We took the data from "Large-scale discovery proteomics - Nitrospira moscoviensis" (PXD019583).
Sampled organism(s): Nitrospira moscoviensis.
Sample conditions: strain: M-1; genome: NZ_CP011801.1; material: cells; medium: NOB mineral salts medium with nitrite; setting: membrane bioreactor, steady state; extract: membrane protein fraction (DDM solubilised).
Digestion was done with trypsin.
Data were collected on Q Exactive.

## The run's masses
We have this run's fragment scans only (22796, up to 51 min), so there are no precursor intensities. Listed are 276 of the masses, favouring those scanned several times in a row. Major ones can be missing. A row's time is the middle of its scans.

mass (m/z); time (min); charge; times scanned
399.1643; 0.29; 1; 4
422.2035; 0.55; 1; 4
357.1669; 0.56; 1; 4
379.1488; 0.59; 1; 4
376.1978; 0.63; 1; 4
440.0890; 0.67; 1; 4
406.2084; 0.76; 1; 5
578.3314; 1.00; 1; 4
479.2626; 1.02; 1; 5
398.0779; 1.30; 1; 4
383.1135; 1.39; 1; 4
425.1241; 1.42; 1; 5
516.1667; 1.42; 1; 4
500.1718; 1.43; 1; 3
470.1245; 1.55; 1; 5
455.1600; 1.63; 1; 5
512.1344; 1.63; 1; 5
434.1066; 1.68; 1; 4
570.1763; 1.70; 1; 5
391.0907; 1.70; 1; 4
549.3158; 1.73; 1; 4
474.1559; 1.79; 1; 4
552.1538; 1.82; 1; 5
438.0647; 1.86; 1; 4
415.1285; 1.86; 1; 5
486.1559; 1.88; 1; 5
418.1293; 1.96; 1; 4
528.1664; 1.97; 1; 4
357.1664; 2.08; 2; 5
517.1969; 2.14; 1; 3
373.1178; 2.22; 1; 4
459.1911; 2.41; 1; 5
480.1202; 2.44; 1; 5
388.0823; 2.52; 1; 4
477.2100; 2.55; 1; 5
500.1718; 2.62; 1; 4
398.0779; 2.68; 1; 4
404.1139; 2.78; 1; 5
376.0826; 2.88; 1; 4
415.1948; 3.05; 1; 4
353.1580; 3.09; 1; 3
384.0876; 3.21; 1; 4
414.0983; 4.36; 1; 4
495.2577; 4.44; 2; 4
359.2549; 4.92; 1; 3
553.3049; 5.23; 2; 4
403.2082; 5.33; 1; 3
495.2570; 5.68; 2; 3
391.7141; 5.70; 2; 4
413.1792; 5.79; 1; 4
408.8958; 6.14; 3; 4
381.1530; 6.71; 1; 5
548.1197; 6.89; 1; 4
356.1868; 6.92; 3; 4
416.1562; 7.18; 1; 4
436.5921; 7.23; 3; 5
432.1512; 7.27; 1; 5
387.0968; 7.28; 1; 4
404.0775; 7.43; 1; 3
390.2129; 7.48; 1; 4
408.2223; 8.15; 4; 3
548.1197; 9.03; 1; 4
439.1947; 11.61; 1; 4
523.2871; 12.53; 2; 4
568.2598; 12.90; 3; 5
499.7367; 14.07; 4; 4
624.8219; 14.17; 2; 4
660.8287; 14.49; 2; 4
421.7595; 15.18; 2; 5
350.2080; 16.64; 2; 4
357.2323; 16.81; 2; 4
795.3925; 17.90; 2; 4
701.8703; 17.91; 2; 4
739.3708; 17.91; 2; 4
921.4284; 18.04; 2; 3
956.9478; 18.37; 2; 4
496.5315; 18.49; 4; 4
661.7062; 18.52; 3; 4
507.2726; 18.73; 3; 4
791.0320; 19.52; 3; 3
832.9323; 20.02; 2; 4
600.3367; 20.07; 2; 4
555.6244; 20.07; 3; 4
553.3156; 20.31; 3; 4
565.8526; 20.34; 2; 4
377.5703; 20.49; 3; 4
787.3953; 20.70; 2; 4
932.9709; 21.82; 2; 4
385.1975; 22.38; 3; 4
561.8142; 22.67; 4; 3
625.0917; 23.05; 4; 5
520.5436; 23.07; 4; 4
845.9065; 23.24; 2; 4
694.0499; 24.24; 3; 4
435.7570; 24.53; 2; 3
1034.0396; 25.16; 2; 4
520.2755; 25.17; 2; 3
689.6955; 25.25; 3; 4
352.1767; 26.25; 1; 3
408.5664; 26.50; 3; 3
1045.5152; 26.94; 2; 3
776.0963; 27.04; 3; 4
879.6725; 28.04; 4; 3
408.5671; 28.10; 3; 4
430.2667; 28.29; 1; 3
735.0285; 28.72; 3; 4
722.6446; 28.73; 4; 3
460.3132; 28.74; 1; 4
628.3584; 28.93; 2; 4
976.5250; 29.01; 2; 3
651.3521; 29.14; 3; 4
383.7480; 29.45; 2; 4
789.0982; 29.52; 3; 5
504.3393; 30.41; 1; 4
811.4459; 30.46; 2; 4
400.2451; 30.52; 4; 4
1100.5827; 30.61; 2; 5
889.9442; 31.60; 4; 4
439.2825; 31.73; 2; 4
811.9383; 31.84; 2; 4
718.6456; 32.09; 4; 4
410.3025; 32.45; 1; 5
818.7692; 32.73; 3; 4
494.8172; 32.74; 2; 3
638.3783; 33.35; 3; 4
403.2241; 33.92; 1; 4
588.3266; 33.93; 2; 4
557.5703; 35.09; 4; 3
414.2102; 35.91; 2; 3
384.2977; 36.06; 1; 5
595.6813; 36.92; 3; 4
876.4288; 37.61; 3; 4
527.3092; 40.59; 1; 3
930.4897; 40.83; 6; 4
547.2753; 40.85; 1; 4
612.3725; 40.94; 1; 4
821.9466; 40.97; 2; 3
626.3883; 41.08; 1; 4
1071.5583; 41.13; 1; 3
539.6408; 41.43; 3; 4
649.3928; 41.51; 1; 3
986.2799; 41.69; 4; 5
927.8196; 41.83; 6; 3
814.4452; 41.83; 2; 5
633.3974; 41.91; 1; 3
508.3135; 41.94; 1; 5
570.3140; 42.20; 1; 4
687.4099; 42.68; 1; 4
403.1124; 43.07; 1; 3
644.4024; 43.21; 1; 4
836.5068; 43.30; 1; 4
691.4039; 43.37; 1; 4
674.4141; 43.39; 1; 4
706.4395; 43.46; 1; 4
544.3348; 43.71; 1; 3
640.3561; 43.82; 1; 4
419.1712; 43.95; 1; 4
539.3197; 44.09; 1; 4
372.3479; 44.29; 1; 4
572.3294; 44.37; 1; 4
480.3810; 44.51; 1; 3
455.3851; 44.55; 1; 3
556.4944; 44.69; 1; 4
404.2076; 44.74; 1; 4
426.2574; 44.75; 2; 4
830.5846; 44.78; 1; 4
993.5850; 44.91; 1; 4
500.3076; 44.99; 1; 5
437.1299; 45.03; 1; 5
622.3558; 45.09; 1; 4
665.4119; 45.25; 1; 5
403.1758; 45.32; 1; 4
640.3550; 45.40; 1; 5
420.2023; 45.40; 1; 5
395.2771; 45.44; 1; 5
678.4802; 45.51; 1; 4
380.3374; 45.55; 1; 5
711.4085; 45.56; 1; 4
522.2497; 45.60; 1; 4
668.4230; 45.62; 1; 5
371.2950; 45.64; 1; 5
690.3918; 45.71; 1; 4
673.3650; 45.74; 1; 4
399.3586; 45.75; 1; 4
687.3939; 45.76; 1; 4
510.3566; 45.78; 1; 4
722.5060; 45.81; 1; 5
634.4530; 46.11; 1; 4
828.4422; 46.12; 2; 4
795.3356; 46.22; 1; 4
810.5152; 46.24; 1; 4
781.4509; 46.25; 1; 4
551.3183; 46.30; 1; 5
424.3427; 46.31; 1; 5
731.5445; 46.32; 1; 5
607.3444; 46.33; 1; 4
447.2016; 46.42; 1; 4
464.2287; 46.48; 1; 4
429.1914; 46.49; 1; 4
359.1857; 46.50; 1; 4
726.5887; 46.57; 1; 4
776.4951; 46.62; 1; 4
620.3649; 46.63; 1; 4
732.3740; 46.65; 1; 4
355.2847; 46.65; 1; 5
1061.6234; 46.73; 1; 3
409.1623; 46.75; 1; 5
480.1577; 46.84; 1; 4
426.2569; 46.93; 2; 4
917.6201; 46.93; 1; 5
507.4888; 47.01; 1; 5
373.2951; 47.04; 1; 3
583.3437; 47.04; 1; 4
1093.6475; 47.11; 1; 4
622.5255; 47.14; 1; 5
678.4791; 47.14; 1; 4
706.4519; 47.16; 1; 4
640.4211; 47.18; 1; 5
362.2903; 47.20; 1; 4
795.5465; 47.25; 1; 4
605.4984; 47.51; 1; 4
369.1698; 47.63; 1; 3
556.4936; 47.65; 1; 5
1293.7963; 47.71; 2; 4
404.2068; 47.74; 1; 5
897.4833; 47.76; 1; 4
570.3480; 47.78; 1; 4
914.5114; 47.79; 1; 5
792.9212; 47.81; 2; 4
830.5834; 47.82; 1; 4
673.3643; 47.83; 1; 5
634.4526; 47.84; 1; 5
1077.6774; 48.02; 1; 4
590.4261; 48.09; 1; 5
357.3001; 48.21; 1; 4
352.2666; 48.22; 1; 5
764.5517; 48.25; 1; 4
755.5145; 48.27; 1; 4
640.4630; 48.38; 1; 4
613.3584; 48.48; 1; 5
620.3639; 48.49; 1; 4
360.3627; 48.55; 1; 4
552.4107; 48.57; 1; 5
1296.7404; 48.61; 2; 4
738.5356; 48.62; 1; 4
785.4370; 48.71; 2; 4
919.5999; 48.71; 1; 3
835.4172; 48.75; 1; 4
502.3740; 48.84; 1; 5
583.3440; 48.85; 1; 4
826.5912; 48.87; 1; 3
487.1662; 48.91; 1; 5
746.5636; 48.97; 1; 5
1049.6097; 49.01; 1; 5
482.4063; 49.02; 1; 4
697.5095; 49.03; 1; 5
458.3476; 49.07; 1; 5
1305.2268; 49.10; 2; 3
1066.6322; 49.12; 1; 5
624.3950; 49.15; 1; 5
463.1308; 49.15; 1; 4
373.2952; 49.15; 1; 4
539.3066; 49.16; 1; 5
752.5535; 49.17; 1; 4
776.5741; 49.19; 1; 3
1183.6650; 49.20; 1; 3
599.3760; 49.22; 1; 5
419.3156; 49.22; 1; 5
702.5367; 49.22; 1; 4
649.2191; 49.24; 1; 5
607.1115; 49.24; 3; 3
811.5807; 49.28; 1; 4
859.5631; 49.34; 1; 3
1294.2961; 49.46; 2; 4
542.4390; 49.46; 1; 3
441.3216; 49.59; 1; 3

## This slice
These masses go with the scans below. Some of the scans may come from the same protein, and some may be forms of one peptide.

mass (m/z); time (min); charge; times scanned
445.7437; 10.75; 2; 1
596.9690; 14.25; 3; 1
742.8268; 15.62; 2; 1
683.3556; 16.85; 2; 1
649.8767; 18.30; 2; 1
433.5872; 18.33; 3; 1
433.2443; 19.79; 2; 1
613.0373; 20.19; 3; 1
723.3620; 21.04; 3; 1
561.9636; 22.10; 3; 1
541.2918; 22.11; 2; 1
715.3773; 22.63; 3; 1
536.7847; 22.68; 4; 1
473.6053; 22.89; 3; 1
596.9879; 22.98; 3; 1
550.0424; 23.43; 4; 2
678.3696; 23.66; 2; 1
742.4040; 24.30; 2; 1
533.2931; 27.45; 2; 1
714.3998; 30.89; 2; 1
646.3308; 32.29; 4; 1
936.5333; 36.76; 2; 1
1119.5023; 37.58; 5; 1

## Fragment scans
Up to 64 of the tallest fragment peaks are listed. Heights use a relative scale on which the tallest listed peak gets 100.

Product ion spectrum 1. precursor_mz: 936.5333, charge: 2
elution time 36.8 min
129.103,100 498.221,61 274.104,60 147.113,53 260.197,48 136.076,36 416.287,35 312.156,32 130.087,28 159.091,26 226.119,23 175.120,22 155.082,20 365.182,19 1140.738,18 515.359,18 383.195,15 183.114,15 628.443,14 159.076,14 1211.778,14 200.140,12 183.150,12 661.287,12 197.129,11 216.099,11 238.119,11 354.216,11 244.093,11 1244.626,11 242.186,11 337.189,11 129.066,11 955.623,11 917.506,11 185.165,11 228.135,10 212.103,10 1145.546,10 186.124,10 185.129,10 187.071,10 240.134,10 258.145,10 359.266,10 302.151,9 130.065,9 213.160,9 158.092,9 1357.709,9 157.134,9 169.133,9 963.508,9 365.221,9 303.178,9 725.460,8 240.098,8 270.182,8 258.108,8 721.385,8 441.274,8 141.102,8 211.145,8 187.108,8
Fragment annotation:
internal AG	129.066
y1-H2O	129.103
y1-NH3	130.087
imm(Y)	136.076
y1	147.113
internal SA	159.076
internal LV-CO	185.165
internal GK	186.124
internal AD	187.071
a2	197.129
internal LV	213.160
y2-H2O	242.186
y2	260.197
internal LVG	270.182
internal SAD	274.104
b3	312.156
y3	359.266
b4-H2O	365.182
b4	383.195
y4	416.287
internal DLVL	441.274
b5	498.221
y5	515.359
y6	628.443
b6	661.287
y9	955.623
y11	1140.738
b11	1145.546
y12	1211.778
b12	1244.626
b13	1357.709
Proposed peptide: [Gln->pyro-Glu]-QISADYAGKDLVLVGVLK - 99%

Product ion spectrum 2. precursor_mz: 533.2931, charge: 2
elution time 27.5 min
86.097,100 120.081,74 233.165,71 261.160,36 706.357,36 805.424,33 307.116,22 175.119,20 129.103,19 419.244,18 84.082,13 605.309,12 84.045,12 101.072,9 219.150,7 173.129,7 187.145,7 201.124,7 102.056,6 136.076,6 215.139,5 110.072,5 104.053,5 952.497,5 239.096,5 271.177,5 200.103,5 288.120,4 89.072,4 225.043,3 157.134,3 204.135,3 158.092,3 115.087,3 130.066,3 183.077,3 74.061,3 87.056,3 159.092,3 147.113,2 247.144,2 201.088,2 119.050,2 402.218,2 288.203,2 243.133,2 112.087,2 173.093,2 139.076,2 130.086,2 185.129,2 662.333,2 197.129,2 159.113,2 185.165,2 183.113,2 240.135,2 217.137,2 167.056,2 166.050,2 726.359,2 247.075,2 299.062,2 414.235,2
Fragment annotation:
imm(T)	74.061
imm(L/I)	86.097
imm(M)	104.053
imm(R-NH3)	112.087
imm(F)	120.081
y1-NH3	158.092
internal TA	173.093
internal VT-CO	173.129
y1	175.119
internal VT-H2O	183.113
internal VT	201.124
internal FV-CO	219.150
a2	233.165
internal DM	247.075
internal FV	247.144
b2	261.160
y2-NH3	271.177
internal TAD	288.120
y2	288.203
y3-NH3	402.218
y3	419.244
y5	605.309
y6	706.357
y7	805.424
y8	952.497
Proposed peptide: LFVTADMLR - 99%

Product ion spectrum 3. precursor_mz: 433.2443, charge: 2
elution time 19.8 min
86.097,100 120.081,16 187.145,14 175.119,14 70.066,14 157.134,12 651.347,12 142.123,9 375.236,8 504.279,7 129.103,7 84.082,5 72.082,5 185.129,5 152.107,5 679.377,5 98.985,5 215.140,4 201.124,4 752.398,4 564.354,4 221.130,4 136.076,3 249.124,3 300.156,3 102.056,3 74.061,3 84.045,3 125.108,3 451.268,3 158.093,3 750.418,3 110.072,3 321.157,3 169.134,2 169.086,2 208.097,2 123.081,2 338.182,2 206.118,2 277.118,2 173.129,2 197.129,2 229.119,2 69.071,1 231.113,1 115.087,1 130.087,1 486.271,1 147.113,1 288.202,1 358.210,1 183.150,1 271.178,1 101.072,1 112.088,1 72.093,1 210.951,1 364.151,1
Fragment annotation:
imm(T)	74.061
imm(E-H2O)	84.045
imm(L/I)	86.097
imm(E)	102.056
imm(R-NH3)	112.088
imm(F)	120.081
y1-NH3	158.093
internal SI-CO	173.129
y1	175.119
a2	187.145
b2-H2O	197.129
internal SI	201.124
b2	215.140
internal TF-CO	221.130
internal TF-H2O	231.113
internal TF	249.124
y2-NH3	271.178
internal FE	277.118
y2	288.202
y3-NH3	358.210
internal FES	364.151
y3	375.236
y4-H2O	486.271
y4	504.279
y5	651.347
y6	752.398
Proposed peptide: LTFESIR - 99%

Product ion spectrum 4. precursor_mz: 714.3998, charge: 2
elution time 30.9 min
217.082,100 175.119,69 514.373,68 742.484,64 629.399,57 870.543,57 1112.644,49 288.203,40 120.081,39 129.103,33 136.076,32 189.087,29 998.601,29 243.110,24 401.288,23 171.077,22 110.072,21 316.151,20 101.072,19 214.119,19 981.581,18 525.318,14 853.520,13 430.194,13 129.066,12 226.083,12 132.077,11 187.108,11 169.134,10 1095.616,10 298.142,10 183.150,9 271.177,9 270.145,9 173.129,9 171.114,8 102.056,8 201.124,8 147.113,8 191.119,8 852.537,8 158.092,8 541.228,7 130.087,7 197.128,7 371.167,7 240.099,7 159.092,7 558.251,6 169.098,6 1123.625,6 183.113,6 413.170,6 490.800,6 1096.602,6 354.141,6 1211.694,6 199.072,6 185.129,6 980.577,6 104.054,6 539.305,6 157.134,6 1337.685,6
Fragment annotation:
imm(Q)	101.072
y1-NH3	158.092
y1	175.119
a2	189.087
b2-H2O	199.072
internal VN	214.119
b2	217.082
internal NQ	243.110
y2-NH3	271.177
y2	288.203
b3-H2O	298.142
b3	316.151
internal NQQ	371.167
y3	401.288
b4-NH3	413.170
b4	430.194
y8-H2O++	490.800
y4	514.373
b5-NH3	541.228
b5	558.251
y5	629.399
y6	742.484
y7-H2O	852.537
y7-NH3	853.520
y7	870.543
y8-NH3	981.581
y8	998.601
y9-NH3	1095.616
y9	1112.644
Proposed peptide: TDVNQQLDLILR - 99%

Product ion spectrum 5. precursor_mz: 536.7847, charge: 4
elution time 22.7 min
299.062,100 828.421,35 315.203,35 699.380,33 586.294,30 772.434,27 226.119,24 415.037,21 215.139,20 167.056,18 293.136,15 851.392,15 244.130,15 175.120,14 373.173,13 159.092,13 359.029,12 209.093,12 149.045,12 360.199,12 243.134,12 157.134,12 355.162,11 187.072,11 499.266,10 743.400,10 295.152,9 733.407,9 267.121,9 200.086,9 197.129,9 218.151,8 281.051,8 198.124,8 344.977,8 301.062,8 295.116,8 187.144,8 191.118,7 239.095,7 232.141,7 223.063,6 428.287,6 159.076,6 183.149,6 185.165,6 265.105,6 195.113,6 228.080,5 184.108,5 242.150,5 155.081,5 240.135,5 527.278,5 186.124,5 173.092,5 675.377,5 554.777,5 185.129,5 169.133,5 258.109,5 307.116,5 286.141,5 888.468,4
Fragment annotation:
y2	218.151
y3	315.203
y4	428.287
b10++	554.777
y7	743.400
Proposed peptide: GADGKEFKFQPPVGEELPAK - 90%

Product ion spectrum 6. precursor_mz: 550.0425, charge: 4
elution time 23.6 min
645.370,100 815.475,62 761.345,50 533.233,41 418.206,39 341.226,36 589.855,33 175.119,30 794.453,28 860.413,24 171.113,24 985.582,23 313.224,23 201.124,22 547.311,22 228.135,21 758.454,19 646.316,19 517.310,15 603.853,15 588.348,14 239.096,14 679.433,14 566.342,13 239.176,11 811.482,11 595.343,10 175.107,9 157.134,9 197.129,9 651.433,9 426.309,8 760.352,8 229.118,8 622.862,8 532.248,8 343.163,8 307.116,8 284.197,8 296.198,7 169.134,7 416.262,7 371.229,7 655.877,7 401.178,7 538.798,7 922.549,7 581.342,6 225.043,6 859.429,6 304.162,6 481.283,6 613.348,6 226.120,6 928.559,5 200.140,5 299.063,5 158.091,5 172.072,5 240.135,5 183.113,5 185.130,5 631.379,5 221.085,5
Fragment annotation: no assignments
Proposed peptide: unassigned

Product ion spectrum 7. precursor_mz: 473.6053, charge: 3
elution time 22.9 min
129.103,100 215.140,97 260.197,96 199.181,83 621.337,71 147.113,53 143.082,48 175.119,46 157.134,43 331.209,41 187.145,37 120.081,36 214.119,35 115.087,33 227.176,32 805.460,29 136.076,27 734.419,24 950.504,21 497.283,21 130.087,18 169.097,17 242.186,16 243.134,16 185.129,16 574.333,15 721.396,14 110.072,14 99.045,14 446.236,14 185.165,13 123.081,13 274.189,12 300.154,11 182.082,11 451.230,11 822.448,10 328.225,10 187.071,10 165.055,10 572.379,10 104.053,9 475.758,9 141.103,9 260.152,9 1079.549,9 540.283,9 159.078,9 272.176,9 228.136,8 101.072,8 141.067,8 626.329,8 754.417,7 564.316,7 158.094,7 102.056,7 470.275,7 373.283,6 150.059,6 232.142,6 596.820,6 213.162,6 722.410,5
Fragment annotation:
imm(E)	102.056
imm(F)	120.081
y1-NH3	158.094
y1	175.119
a2	199.181
b2	227.176
y2	232.142
internal LEG	300.154
y3	331.209
y4	446.236
y9++	475.758
y10++	540.283
y5	574.333
y11++	596.820
y6	721.396
y7	822.448
y9	950.504
y10	1079.549
Proposed peptide: ILLEGATFKDVGR - 99%

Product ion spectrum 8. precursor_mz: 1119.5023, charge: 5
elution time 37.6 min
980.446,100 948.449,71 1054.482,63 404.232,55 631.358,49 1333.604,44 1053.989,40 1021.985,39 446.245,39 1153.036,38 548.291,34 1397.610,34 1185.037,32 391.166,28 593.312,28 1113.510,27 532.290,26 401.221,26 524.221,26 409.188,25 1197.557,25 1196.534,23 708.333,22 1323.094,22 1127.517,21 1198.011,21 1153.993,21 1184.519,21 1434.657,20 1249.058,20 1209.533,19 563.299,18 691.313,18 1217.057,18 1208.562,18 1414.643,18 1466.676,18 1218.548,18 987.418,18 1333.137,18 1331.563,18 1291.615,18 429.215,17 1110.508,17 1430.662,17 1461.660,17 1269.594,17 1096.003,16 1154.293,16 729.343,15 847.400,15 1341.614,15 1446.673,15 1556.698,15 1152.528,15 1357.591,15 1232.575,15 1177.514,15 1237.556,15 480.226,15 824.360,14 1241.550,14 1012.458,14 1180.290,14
Fragment annotation: no assignments
Proposed peptide: no reliable match

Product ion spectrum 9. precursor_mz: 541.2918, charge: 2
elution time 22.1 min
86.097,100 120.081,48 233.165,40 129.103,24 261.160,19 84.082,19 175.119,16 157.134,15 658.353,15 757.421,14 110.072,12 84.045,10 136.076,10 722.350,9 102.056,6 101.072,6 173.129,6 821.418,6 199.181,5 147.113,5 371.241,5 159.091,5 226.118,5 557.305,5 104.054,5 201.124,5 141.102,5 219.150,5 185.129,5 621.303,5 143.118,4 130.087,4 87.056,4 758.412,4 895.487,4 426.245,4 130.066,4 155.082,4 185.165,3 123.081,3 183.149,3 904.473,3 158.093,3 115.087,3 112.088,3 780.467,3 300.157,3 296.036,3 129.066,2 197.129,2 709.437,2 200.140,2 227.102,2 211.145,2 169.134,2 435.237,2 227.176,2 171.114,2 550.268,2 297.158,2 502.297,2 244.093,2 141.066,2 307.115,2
Relative to scan 2, the neutral mass is about 16.00 Da heavier. Recurring here: scan 2's b2 and y1. Shifted by that mass: scan 2's y3 to 435.237, y5 to 621.303, y6 to 722.350, y7 to 821.418.
Fragment annotation:
imm(L/I)	86.097
imm(M)	104.054
imm(R-NH3)	112.088
imm(F)	120.081
y1-NH3	158.093
internal VT-CO	173.129
y1	175.119
internal VT	201.124
a2	233.165
b2	261.160
y3-CH4SO	371.241
y3	435.237
y4	550.268
y5-CH4SO	557.305
y5	621.303
y6-CH4SO	658.353
y6	722.350
y7-CH4SO	757.421
y7	821.418
Proposed peptide: LFVTADM[Oxidation]LR - 99%

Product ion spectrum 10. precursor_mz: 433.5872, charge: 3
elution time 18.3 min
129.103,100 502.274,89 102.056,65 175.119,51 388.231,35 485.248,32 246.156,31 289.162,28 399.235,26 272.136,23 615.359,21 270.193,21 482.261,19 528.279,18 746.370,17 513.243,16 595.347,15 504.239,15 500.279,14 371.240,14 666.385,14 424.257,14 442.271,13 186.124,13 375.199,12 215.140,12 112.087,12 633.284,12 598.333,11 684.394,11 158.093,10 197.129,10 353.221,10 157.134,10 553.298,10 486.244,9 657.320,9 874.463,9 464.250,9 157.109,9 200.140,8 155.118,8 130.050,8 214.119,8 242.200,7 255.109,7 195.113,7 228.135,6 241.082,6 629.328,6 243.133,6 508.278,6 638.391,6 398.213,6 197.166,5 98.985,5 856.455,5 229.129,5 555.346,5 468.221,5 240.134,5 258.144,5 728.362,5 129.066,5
Fragment annotation:
a1	102.056
imm(R-NH3)	112.087
y1-H2O	157.109
y1-NH3	158.093
y1	175.119
internal NV-CO	186.124
internal LN-CO	200.140
internal NV	214.119
a2	215.140
internal LN	228.135
internal KE-H2O	240.134
b2	243.133
internal KE	258.144
y2-NH3	272.136
y2	289.162
b3-H2O	353.221
y3	388.231
b4-H2O	482.261
y4-NH3	485.248
y4	502.274
b5-H2O	595.347
y5-NH3	598.333
y5	615.359
b6-H2O	666.385
b6	684.394
Proposed peptide: ELKELALNVNR - 99%

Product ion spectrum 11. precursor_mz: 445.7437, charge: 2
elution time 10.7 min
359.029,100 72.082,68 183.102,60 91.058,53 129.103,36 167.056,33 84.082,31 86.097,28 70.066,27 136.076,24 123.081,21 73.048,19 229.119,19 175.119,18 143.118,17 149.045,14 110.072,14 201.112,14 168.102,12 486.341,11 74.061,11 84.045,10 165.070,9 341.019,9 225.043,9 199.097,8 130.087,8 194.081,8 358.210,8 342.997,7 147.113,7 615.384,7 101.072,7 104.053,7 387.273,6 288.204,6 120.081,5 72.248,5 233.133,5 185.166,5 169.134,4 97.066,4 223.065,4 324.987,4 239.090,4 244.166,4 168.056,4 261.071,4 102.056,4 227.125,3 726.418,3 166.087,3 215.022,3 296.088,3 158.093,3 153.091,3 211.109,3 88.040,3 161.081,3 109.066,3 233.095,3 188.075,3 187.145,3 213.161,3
Fragment annotation:
imm(V)	72.082
imm(E-H2O)	84.045
imm(L/I)	86.097
imm(Q)	101.072
imm(E)	102.056
imm(M)	104.053
y1-NH3	158.093
y1	175.119
y2	288.204
y3	387.273
y4	486.341
y5	615.384
y6-NH3	726.418
Proposed peptide: M[Oxidation]QEVVLR - 99%

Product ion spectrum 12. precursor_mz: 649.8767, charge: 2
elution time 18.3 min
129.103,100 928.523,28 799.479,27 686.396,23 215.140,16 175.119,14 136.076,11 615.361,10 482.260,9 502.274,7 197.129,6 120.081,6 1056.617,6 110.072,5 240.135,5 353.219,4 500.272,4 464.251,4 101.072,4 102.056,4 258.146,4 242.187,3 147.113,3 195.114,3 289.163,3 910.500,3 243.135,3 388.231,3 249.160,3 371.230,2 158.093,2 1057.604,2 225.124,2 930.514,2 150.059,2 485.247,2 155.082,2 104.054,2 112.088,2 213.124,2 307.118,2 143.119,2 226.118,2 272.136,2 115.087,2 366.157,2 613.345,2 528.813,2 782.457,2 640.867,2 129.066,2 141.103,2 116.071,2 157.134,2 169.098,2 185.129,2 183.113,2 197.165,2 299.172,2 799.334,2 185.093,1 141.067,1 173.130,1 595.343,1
Same neutral mass as scan 10, at another charge and at about the same time. Recurring here: that scan's b2, y1, y2, y3, y4 and y5.
Fragment annotation:
a1	102.056
imm(R-NH3)	112.088
internal LA-CO	157.134
y1-NH3	158.093
y1	175.119
internal LA	185.129
a2	215.140
b2-H2O	225.124
internal KE-H2O	240.135
internal LK	242.187
b2	243.135
internal KE	258.146
y2-NH3	272.136
y2	289.163
internal ALN	299.172
b3-H2O	353.219
b3	371.230
y3	388.231
b4-H2O	482.260
y4-NH3	485.247
b4	500.272
y4	502.274
y9++	528.813
b5-H2O	595.343
y5	615.361
prec-H2O++	640.867
y6	686.396
y7-NH3	782.457
y7	799.479
y8	928.523
y9	1056.617
Proposed peptide: ELKELALNVNR - 99%

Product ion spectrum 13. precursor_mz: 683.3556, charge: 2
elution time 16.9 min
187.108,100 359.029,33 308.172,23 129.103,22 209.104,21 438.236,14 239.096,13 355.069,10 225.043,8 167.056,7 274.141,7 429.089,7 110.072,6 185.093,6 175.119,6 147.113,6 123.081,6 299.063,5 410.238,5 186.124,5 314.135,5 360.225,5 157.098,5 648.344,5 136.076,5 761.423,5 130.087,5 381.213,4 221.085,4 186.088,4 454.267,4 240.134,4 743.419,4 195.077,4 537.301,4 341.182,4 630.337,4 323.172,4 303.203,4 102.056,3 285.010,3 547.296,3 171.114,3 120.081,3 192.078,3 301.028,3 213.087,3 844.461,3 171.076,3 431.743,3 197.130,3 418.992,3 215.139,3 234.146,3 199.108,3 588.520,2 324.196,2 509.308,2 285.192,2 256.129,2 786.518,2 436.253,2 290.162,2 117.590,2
Fragment annotation:
imm(E)	102.056
imm(H)	110.072
internal SP-CO	157.098
internal SP	185.093
y2	187.108
internal VP	197.130
b2	209.104
internal TL	215.139
internal PAA	240.134
y3-H2O	256.129
y3	274.141
b3-H2O	290.162
b3	308.172
internal PAAT	341.182
b9++	431.743
internal PAATL	454.267
b6	547.296
b7-H2O	630.337
b7	648.344
b8-H2O	743.419
b8	761.423
b9-H2O	844.461
Proposed peptide: AHVPAATLTETSPA - 99%

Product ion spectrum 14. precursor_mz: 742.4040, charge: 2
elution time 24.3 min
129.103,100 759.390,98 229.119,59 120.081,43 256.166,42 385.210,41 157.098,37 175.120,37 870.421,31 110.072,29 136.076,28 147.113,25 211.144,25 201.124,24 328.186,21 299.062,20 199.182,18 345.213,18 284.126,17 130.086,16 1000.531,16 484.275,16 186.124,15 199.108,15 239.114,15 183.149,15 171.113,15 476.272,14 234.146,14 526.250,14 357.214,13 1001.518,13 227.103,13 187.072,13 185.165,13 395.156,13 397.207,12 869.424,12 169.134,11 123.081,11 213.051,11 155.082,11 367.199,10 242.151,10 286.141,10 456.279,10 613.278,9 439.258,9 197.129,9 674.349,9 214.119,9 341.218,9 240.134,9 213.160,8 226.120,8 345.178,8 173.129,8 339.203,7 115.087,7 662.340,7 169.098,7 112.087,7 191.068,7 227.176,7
Fragment annotation:
a2	129.103
y1-NH3	130.086
y1	147.113
internal PG	155.082
b2	157.098
internal VI-CO	185.165
internal GE	187.072
internal VE-CO	201.124
internal VI	213.160
internal QP	226.120
internal VE	229.119
y2	234.146
internal IQ	242.151
b3	256.166
internal PGE	284.126
internal VVE	328.186
internal IQP	339.203
internal VIQ	341.218
y3-H2O	345.178
a4	357.214
b4-H2O	367.199
b4	385.210
internal PGEL	397.207
y4	476.272
b5	484.275
internal PGELE	526.250
y6	662.340
y7	759.390
y8-NH3	870.421
y9	1000.531
Proposed peptide: GVVEVIQPGELESK - 99%

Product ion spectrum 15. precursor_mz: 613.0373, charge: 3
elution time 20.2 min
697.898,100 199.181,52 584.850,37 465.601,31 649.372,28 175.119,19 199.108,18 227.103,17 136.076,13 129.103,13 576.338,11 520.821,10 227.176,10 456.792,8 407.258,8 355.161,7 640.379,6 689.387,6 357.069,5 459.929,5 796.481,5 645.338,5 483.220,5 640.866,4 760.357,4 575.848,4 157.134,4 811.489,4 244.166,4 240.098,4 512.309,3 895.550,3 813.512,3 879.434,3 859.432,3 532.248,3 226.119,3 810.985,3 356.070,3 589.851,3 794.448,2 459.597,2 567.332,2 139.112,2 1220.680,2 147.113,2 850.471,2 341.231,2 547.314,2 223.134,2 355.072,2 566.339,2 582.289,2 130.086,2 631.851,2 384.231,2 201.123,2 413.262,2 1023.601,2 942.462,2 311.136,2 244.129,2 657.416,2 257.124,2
Fragment annotation:
y1	175.119
y8++	407.258
y9++	456.792
b16++	796.481
y8	813.512
y9-NH3	895.550
Proposed peptide: [Acetyl]-MRVAVVGIGVLGRAVAAR - 45% / anything else - 55%

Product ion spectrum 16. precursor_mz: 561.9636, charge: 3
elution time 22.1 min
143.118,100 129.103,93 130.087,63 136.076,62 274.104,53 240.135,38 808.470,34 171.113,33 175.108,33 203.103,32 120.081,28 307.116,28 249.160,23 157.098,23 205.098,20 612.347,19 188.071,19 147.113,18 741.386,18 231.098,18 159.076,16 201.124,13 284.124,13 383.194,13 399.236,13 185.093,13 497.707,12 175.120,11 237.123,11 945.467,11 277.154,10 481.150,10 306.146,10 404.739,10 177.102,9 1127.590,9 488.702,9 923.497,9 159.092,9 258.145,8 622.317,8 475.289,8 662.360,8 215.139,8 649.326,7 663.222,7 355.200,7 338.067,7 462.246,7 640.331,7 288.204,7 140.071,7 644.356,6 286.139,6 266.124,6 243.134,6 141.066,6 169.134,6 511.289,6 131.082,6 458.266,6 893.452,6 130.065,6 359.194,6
Fragment annotation:
imm(F)	120.081
y1-H2O	129.103
y1-NH3	130.087
a2	143.118
y1	147.113
b2	171.113
internal VTG-H2O	240.135
internal VTG	258.145
internal TGD	274.104
internal GDL	286.139
y7++	404.739
y4-NH3	458.266
internal PVHQ	462.246
y4	475.289
y5	612.347
internal PVHQTV	662.360
y7	808.470
y8	923.497
y10	1127.590
Proposed peptide: AVTGDLGFDPVHQTVK - 90%

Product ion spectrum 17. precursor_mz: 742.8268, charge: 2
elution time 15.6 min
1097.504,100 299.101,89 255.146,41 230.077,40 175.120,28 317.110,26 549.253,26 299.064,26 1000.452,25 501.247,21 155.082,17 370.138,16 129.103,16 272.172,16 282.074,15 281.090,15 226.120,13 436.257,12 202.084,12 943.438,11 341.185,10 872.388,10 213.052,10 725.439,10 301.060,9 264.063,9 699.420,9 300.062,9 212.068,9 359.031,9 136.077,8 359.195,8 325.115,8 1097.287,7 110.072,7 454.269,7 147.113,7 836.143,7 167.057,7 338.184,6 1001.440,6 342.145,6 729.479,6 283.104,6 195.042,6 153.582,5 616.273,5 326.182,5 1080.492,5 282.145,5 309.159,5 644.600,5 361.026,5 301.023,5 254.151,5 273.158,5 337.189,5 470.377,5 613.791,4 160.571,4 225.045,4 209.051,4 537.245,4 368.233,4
Fragment annotation:
imm(Y)	136.077
internal PG	155.082
y1	175.120
a2	202.084
b2-H2O	212.068
b2-NH3	213.052
internal APG	226.120
b2	230.077
b3-H2O	299.101
b3	317.110
y2	338.184
b4-H2O	370.138
y3	501.247
y9++	549.253
y4	616.273
y6	872.388
y7	943.438
y8	1000.452
y9	1097.504
Proposed peptide: DNSAPGAQQDYYR - 99%

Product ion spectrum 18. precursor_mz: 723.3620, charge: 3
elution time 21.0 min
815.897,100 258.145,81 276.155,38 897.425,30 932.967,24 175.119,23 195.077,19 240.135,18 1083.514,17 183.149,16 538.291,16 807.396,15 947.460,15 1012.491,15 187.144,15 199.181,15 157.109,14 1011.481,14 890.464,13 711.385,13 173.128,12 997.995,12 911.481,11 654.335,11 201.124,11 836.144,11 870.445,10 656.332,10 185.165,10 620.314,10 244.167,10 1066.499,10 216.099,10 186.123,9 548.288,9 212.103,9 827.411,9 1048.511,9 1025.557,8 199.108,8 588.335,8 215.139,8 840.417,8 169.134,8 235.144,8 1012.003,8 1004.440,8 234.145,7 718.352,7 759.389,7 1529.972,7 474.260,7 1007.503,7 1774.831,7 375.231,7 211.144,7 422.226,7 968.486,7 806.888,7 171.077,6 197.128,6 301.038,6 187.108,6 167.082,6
Fragment annotation:
internal PV-CO	169.134
internal VT-CO	173.128
internal PV	197.128
internal VT	201.124
y2-H2O	258.145
y2	276.155
y3	375.231
y4	538.291
internal DRIY	548.288
b10++	620.314
y10-NH3++	656.332
b6	711.385
b13-H2O++	806.888
b13-NH3++	807.396
b13++	815.897
b7	840.417
b14++	897.425
b8	968.486
y16-NH3++	997.995
b16++	1011.481
b9-NH3	1066.499
b9	1083.514
Proposed peptide: RPVTQEEQDRIYDYVEK - 99%

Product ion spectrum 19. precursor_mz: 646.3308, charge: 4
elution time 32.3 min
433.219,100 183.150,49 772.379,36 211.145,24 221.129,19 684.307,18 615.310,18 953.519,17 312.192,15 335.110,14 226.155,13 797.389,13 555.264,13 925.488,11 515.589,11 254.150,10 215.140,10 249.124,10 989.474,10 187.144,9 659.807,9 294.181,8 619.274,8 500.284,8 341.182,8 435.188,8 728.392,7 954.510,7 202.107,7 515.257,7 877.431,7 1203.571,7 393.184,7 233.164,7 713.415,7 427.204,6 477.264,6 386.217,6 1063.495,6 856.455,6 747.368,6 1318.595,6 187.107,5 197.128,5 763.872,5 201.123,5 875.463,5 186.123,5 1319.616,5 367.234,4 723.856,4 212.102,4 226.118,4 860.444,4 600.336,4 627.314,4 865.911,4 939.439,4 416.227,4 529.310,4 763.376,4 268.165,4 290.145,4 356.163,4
Fragment annotation:
a3	254.150
y2	290.145
internal PLT-H2O	294.181
internal PLT	312.192
internal DPK	341.182
y3	427.204
internal TFAD	435.188
y12+++	515.257
y12+++ M+1	515.589
y4	555.264
internal PKDYD	619.274
y10++	659.807
y5	684.307
y11++	723.856
internal PKDYDK	747.368
b14-NH3++	763.376
y12-NH3++	763.872
y12++	772.379
y6	797.389
y7	925.488
y16++	989.474
y9	1203.571
y10	1318.595
Proposed peptide: [Gln->pyro-Glu]-QGILPLTFADPKDYDKIEQHDR - 99%

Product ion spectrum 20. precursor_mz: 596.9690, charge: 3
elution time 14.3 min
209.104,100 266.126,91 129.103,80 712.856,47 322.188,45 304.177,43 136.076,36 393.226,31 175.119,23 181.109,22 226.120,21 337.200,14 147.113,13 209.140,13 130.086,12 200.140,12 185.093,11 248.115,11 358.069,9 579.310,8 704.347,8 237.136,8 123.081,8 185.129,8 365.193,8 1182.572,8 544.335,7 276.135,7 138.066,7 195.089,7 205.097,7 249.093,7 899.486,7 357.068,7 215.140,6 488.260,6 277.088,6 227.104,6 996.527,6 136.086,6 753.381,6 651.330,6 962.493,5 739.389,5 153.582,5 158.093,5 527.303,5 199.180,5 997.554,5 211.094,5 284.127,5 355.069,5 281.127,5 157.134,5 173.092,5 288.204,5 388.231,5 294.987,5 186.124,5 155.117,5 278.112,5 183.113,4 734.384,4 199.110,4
Fragment annotation:
y1-NH3	158.093
y1	175.119
b3-H2O	248.115
b3	266.126
a4	337.200
b4	365.193
y3	388.231
y4-NH3	527.303
y4	544.335
y11-NH3++	704.347
y11++	712.856
y6-NH3	739.389
y12-H2O++	753.381
y9-NH3	1182.572
Proposed peptide: AGHVPQWEQPDRVNR - 90%

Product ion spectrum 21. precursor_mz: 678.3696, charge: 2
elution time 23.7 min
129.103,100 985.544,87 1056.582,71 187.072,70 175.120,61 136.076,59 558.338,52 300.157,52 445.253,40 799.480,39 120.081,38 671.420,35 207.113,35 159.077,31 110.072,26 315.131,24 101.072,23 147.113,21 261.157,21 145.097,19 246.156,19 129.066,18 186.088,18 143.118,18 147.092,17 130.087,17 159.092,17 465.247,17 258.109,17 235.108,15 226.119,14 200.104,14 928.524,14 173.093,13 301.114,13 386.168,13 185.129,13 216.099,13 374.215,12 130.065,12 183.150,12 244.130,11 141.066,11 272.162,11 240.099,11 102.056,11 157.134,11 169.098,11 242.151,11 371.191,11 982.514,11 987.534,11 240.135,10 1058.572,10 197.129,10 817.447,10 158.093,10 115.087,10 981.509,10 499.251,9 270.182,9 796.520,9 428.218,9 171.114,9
Fragment annotation:
imm(Q)	101.072
imm(E)	102.056
internal AG	129.066
internal AI-CO	157.134
y1-NH3	158.093
a2	159.077
y1	175.120
internal AI	185.129
b2	187.072
internal AQ	200.104
internal EQ-H2O	240.099
internal QI	242.151
y2	246.156
internal EQ	258.109
a3	272.162
b3	300.157
internal GEQ	315.131
b4	371.191
y3	374.215
internal AGEQ	386.168
b5	428.218
y4	445.253
y5	558.338
y6	671.420
y7	799.480
y8	928.524
b10	982.514
y9	985.544
y10	1056.582
Proposed peptide: DAIAGEQIIAQAR - 99%

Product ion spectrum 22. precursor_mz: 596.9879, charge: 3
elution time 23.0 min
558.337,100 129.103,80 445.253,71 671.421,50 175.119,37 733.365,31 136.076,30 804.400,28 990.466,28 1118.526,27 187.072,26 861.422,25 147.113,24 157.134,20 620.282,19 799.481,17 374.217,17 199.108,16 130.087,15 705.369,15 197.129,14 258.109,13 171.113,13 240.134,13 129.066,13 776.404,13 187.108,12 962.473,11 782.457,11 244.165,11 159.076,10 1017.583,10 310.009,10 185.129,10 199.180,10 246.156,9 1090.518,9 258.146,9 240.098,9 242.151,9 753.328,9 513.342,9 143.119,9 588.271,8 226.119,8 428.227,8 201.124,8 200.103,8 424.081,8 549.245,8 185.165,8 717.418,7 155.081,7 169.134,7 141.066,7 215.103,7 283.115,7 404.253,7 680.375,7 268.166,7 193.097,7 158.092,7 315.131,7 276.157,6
Against scan 21, this peptide measures about 433.22 Da heavier. Recurring here: scan 21's y1, y2, y3, y4, y5, y6 and y7. Shifted by that mass: that scan's b2 to 620.282 (b5 here), b3 to 733.365 (b6 here), b4 to 804.400 (b7 here), b5 to 861.422 (b8 here).
Fragment annotation:
internal AG	129.066
imm(Y)	136.076
internal AI-CO	157.134
y1-NH3	158.092
internal DA-CO	159.076
y1	175.119
internal AI	185.129
internal DA	187.072
internal AQ	200.103
internal EQ-H2O	240.098
internal QI	242.151
y2	246.156
internal EQ	258.109
internal GEQ	315.131
y3	374.217
y4-NH3	428.227
y4	445.253
b4	549.245
y5	558.337
b5	620.282
y6	671.421
a6	705.369
b6	733.365
a7	776.404
y7-NH3	782.457
y7	799.481
b7	804.400
b8	861.422
a9	962.473
b9	990.466
b10	1118.526
Proposed peptide: NYRDAIAGEQIIAQAR - 99%

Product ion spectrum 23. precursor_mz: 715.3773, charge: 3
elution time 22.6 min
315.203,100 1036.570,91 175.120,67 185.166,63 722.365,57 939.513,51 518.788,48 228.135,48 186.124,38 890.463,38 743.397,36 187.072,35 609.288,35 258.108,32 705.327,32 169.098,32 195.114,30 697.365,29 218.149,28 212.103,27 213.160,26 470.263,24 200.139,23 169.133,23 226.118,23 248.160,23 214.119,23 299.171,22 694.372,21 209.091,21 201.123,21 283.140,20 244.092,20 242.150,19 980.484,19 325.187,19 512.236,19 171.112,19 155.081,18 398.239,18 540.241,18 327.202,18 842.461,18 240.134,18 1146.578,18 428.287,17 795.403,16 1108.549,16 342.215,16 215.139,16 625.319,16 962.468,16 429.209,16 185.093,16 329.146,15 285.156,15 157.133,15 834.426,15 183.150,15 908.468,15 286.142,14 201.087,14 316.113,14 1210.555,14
Same neutral mass as scan 5, at another charge and at about the same time. Shared peaks include scan 5's y2, y3, y4 and y7.
Fragment annotation:
y2-H2O	200.139
y2-NH3	201.123
y2	218.149
b3	244.092
internal VGE	286.142
y3	315.203
internal GEE	316.113
y4	428.287
b5	429.209
y9++	470.263
internal PVGEE	512.236
y10++	518.788
b6-H2O	540.241
internal PPVGEE	609.288
internal PVGEEL	625.319
b7	705.327
y7	743.397
y8	842.461
y9	939.513
b9-H2O	962.468
b9	980.484
y10	1036.570
b10	1108.549
Proposed peptide: GADGKEFKFQPPVGEELPAK - 99%

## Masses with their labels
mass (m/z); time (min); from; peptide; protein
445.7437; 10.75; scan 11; M[Oxidation]QEVVLR; Uncharacterized protein (A0A0K2GGW2)
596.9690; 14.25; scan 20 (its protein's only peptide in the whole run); AGHVPQWEQPDRVNR; Putative 2-hydroxy-6-ketonona-2,4-dienedioate hydrolase (A0A0K2G9B0) (rests on one peptide)
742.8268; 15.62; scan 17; DNSAPGAQQDYYR; Uncharacterized protein (A0A0K2G9Z6)
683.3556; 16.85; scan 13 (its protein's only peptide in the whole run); AHVPAATLTETSPA; Putative tRNA-processing ribonuclease BN (A0A0K2G7M5) (rests on one peptide)
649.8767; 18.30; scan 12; ELKELALNVNR; Uncharacterized protein (A0A0K2GGW2)
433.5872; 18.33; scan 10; ELKELALNVNR; Uncharacterized protein (A0A0K2GGW2)
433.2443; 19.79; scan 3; LTFESIR; glyS
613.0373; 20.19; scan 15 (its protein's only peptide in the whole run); [Acetyl]-MRVAVVGIGVLGRAVAAR (only a guess); 3-hydroxyacid dehydrogenase (A0A0K2GK06), if the peptide is right (rests on one peptide)
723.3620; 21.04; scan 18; RPVTQEEQDRIYDYVEK; Uncharacterized protein (A0A0K2G9R6)
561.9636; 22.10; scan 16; AVTGDLGFDPVHQTVK; acnA
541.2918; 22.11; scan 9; LFVTADM[Oxidation]LR; tyrS
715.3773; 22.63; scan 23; GADGKEFKFQPPVGEELPAK; acnA
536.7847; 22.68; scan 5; GADGKEFKFQPPVGEELPAK; acnA
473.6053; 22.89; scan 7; ILLEGATFKDVGR; glyS
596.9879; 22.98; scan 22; NYRDAIAGEQIIAQAR; Uncharacterized protein (A0A0K2GGW2)
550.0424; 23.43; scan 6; unknown; -
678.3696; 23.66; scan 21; DAIAGEQIIAQAR; Uncharacterized protein (A0A0K2GGW2)
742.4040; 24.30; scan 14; GVVEVIQPGELESK; tyrS
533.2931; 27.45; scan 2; LFVTADMLR; tyrS
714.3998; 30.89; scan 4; TDVNQQLDLILR; tyrS
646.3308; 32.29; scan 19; [Gln->pyro-Glu]-QGILPLTFADPKDYDKIEQHDR; acnA
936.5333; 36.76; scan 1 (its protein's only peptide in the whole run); [Gln->pyro-Glu]-QISADYAGKDLVLVGVLK; hpt (rests on one peptide)
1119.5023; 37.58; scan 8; unknown; -

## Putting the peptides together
- Scans 2, 4, 9 and 14: 3 peptides of Tyrosine--tRNA ligase (tyrS, A0A0K2GCB0). These scans cover residues 2-27 and 325-333 of its 403 residues.
- Scans 3 and 7: 2 peptides of Glycine--tRNA ligase beta subunit (glyS, A0A0K2GG37). These scans cover residues 70-76 and 525-537 of its 736 residues.
- Scans 5, 16, 19 and 23: 3 peptides of Aconitate hydratase A (acnA, A0A0K2G845). These scans cover residues 471-506 and 674-695 of its 748 residues.
- Scans 10, 11, 12, 21 and 22: 4 peptides of Uncharacterized protein (NITMOv2_3785, A0A0K2GGW2). These scans cover residues 19-45 and 61-67 of its 90 residues.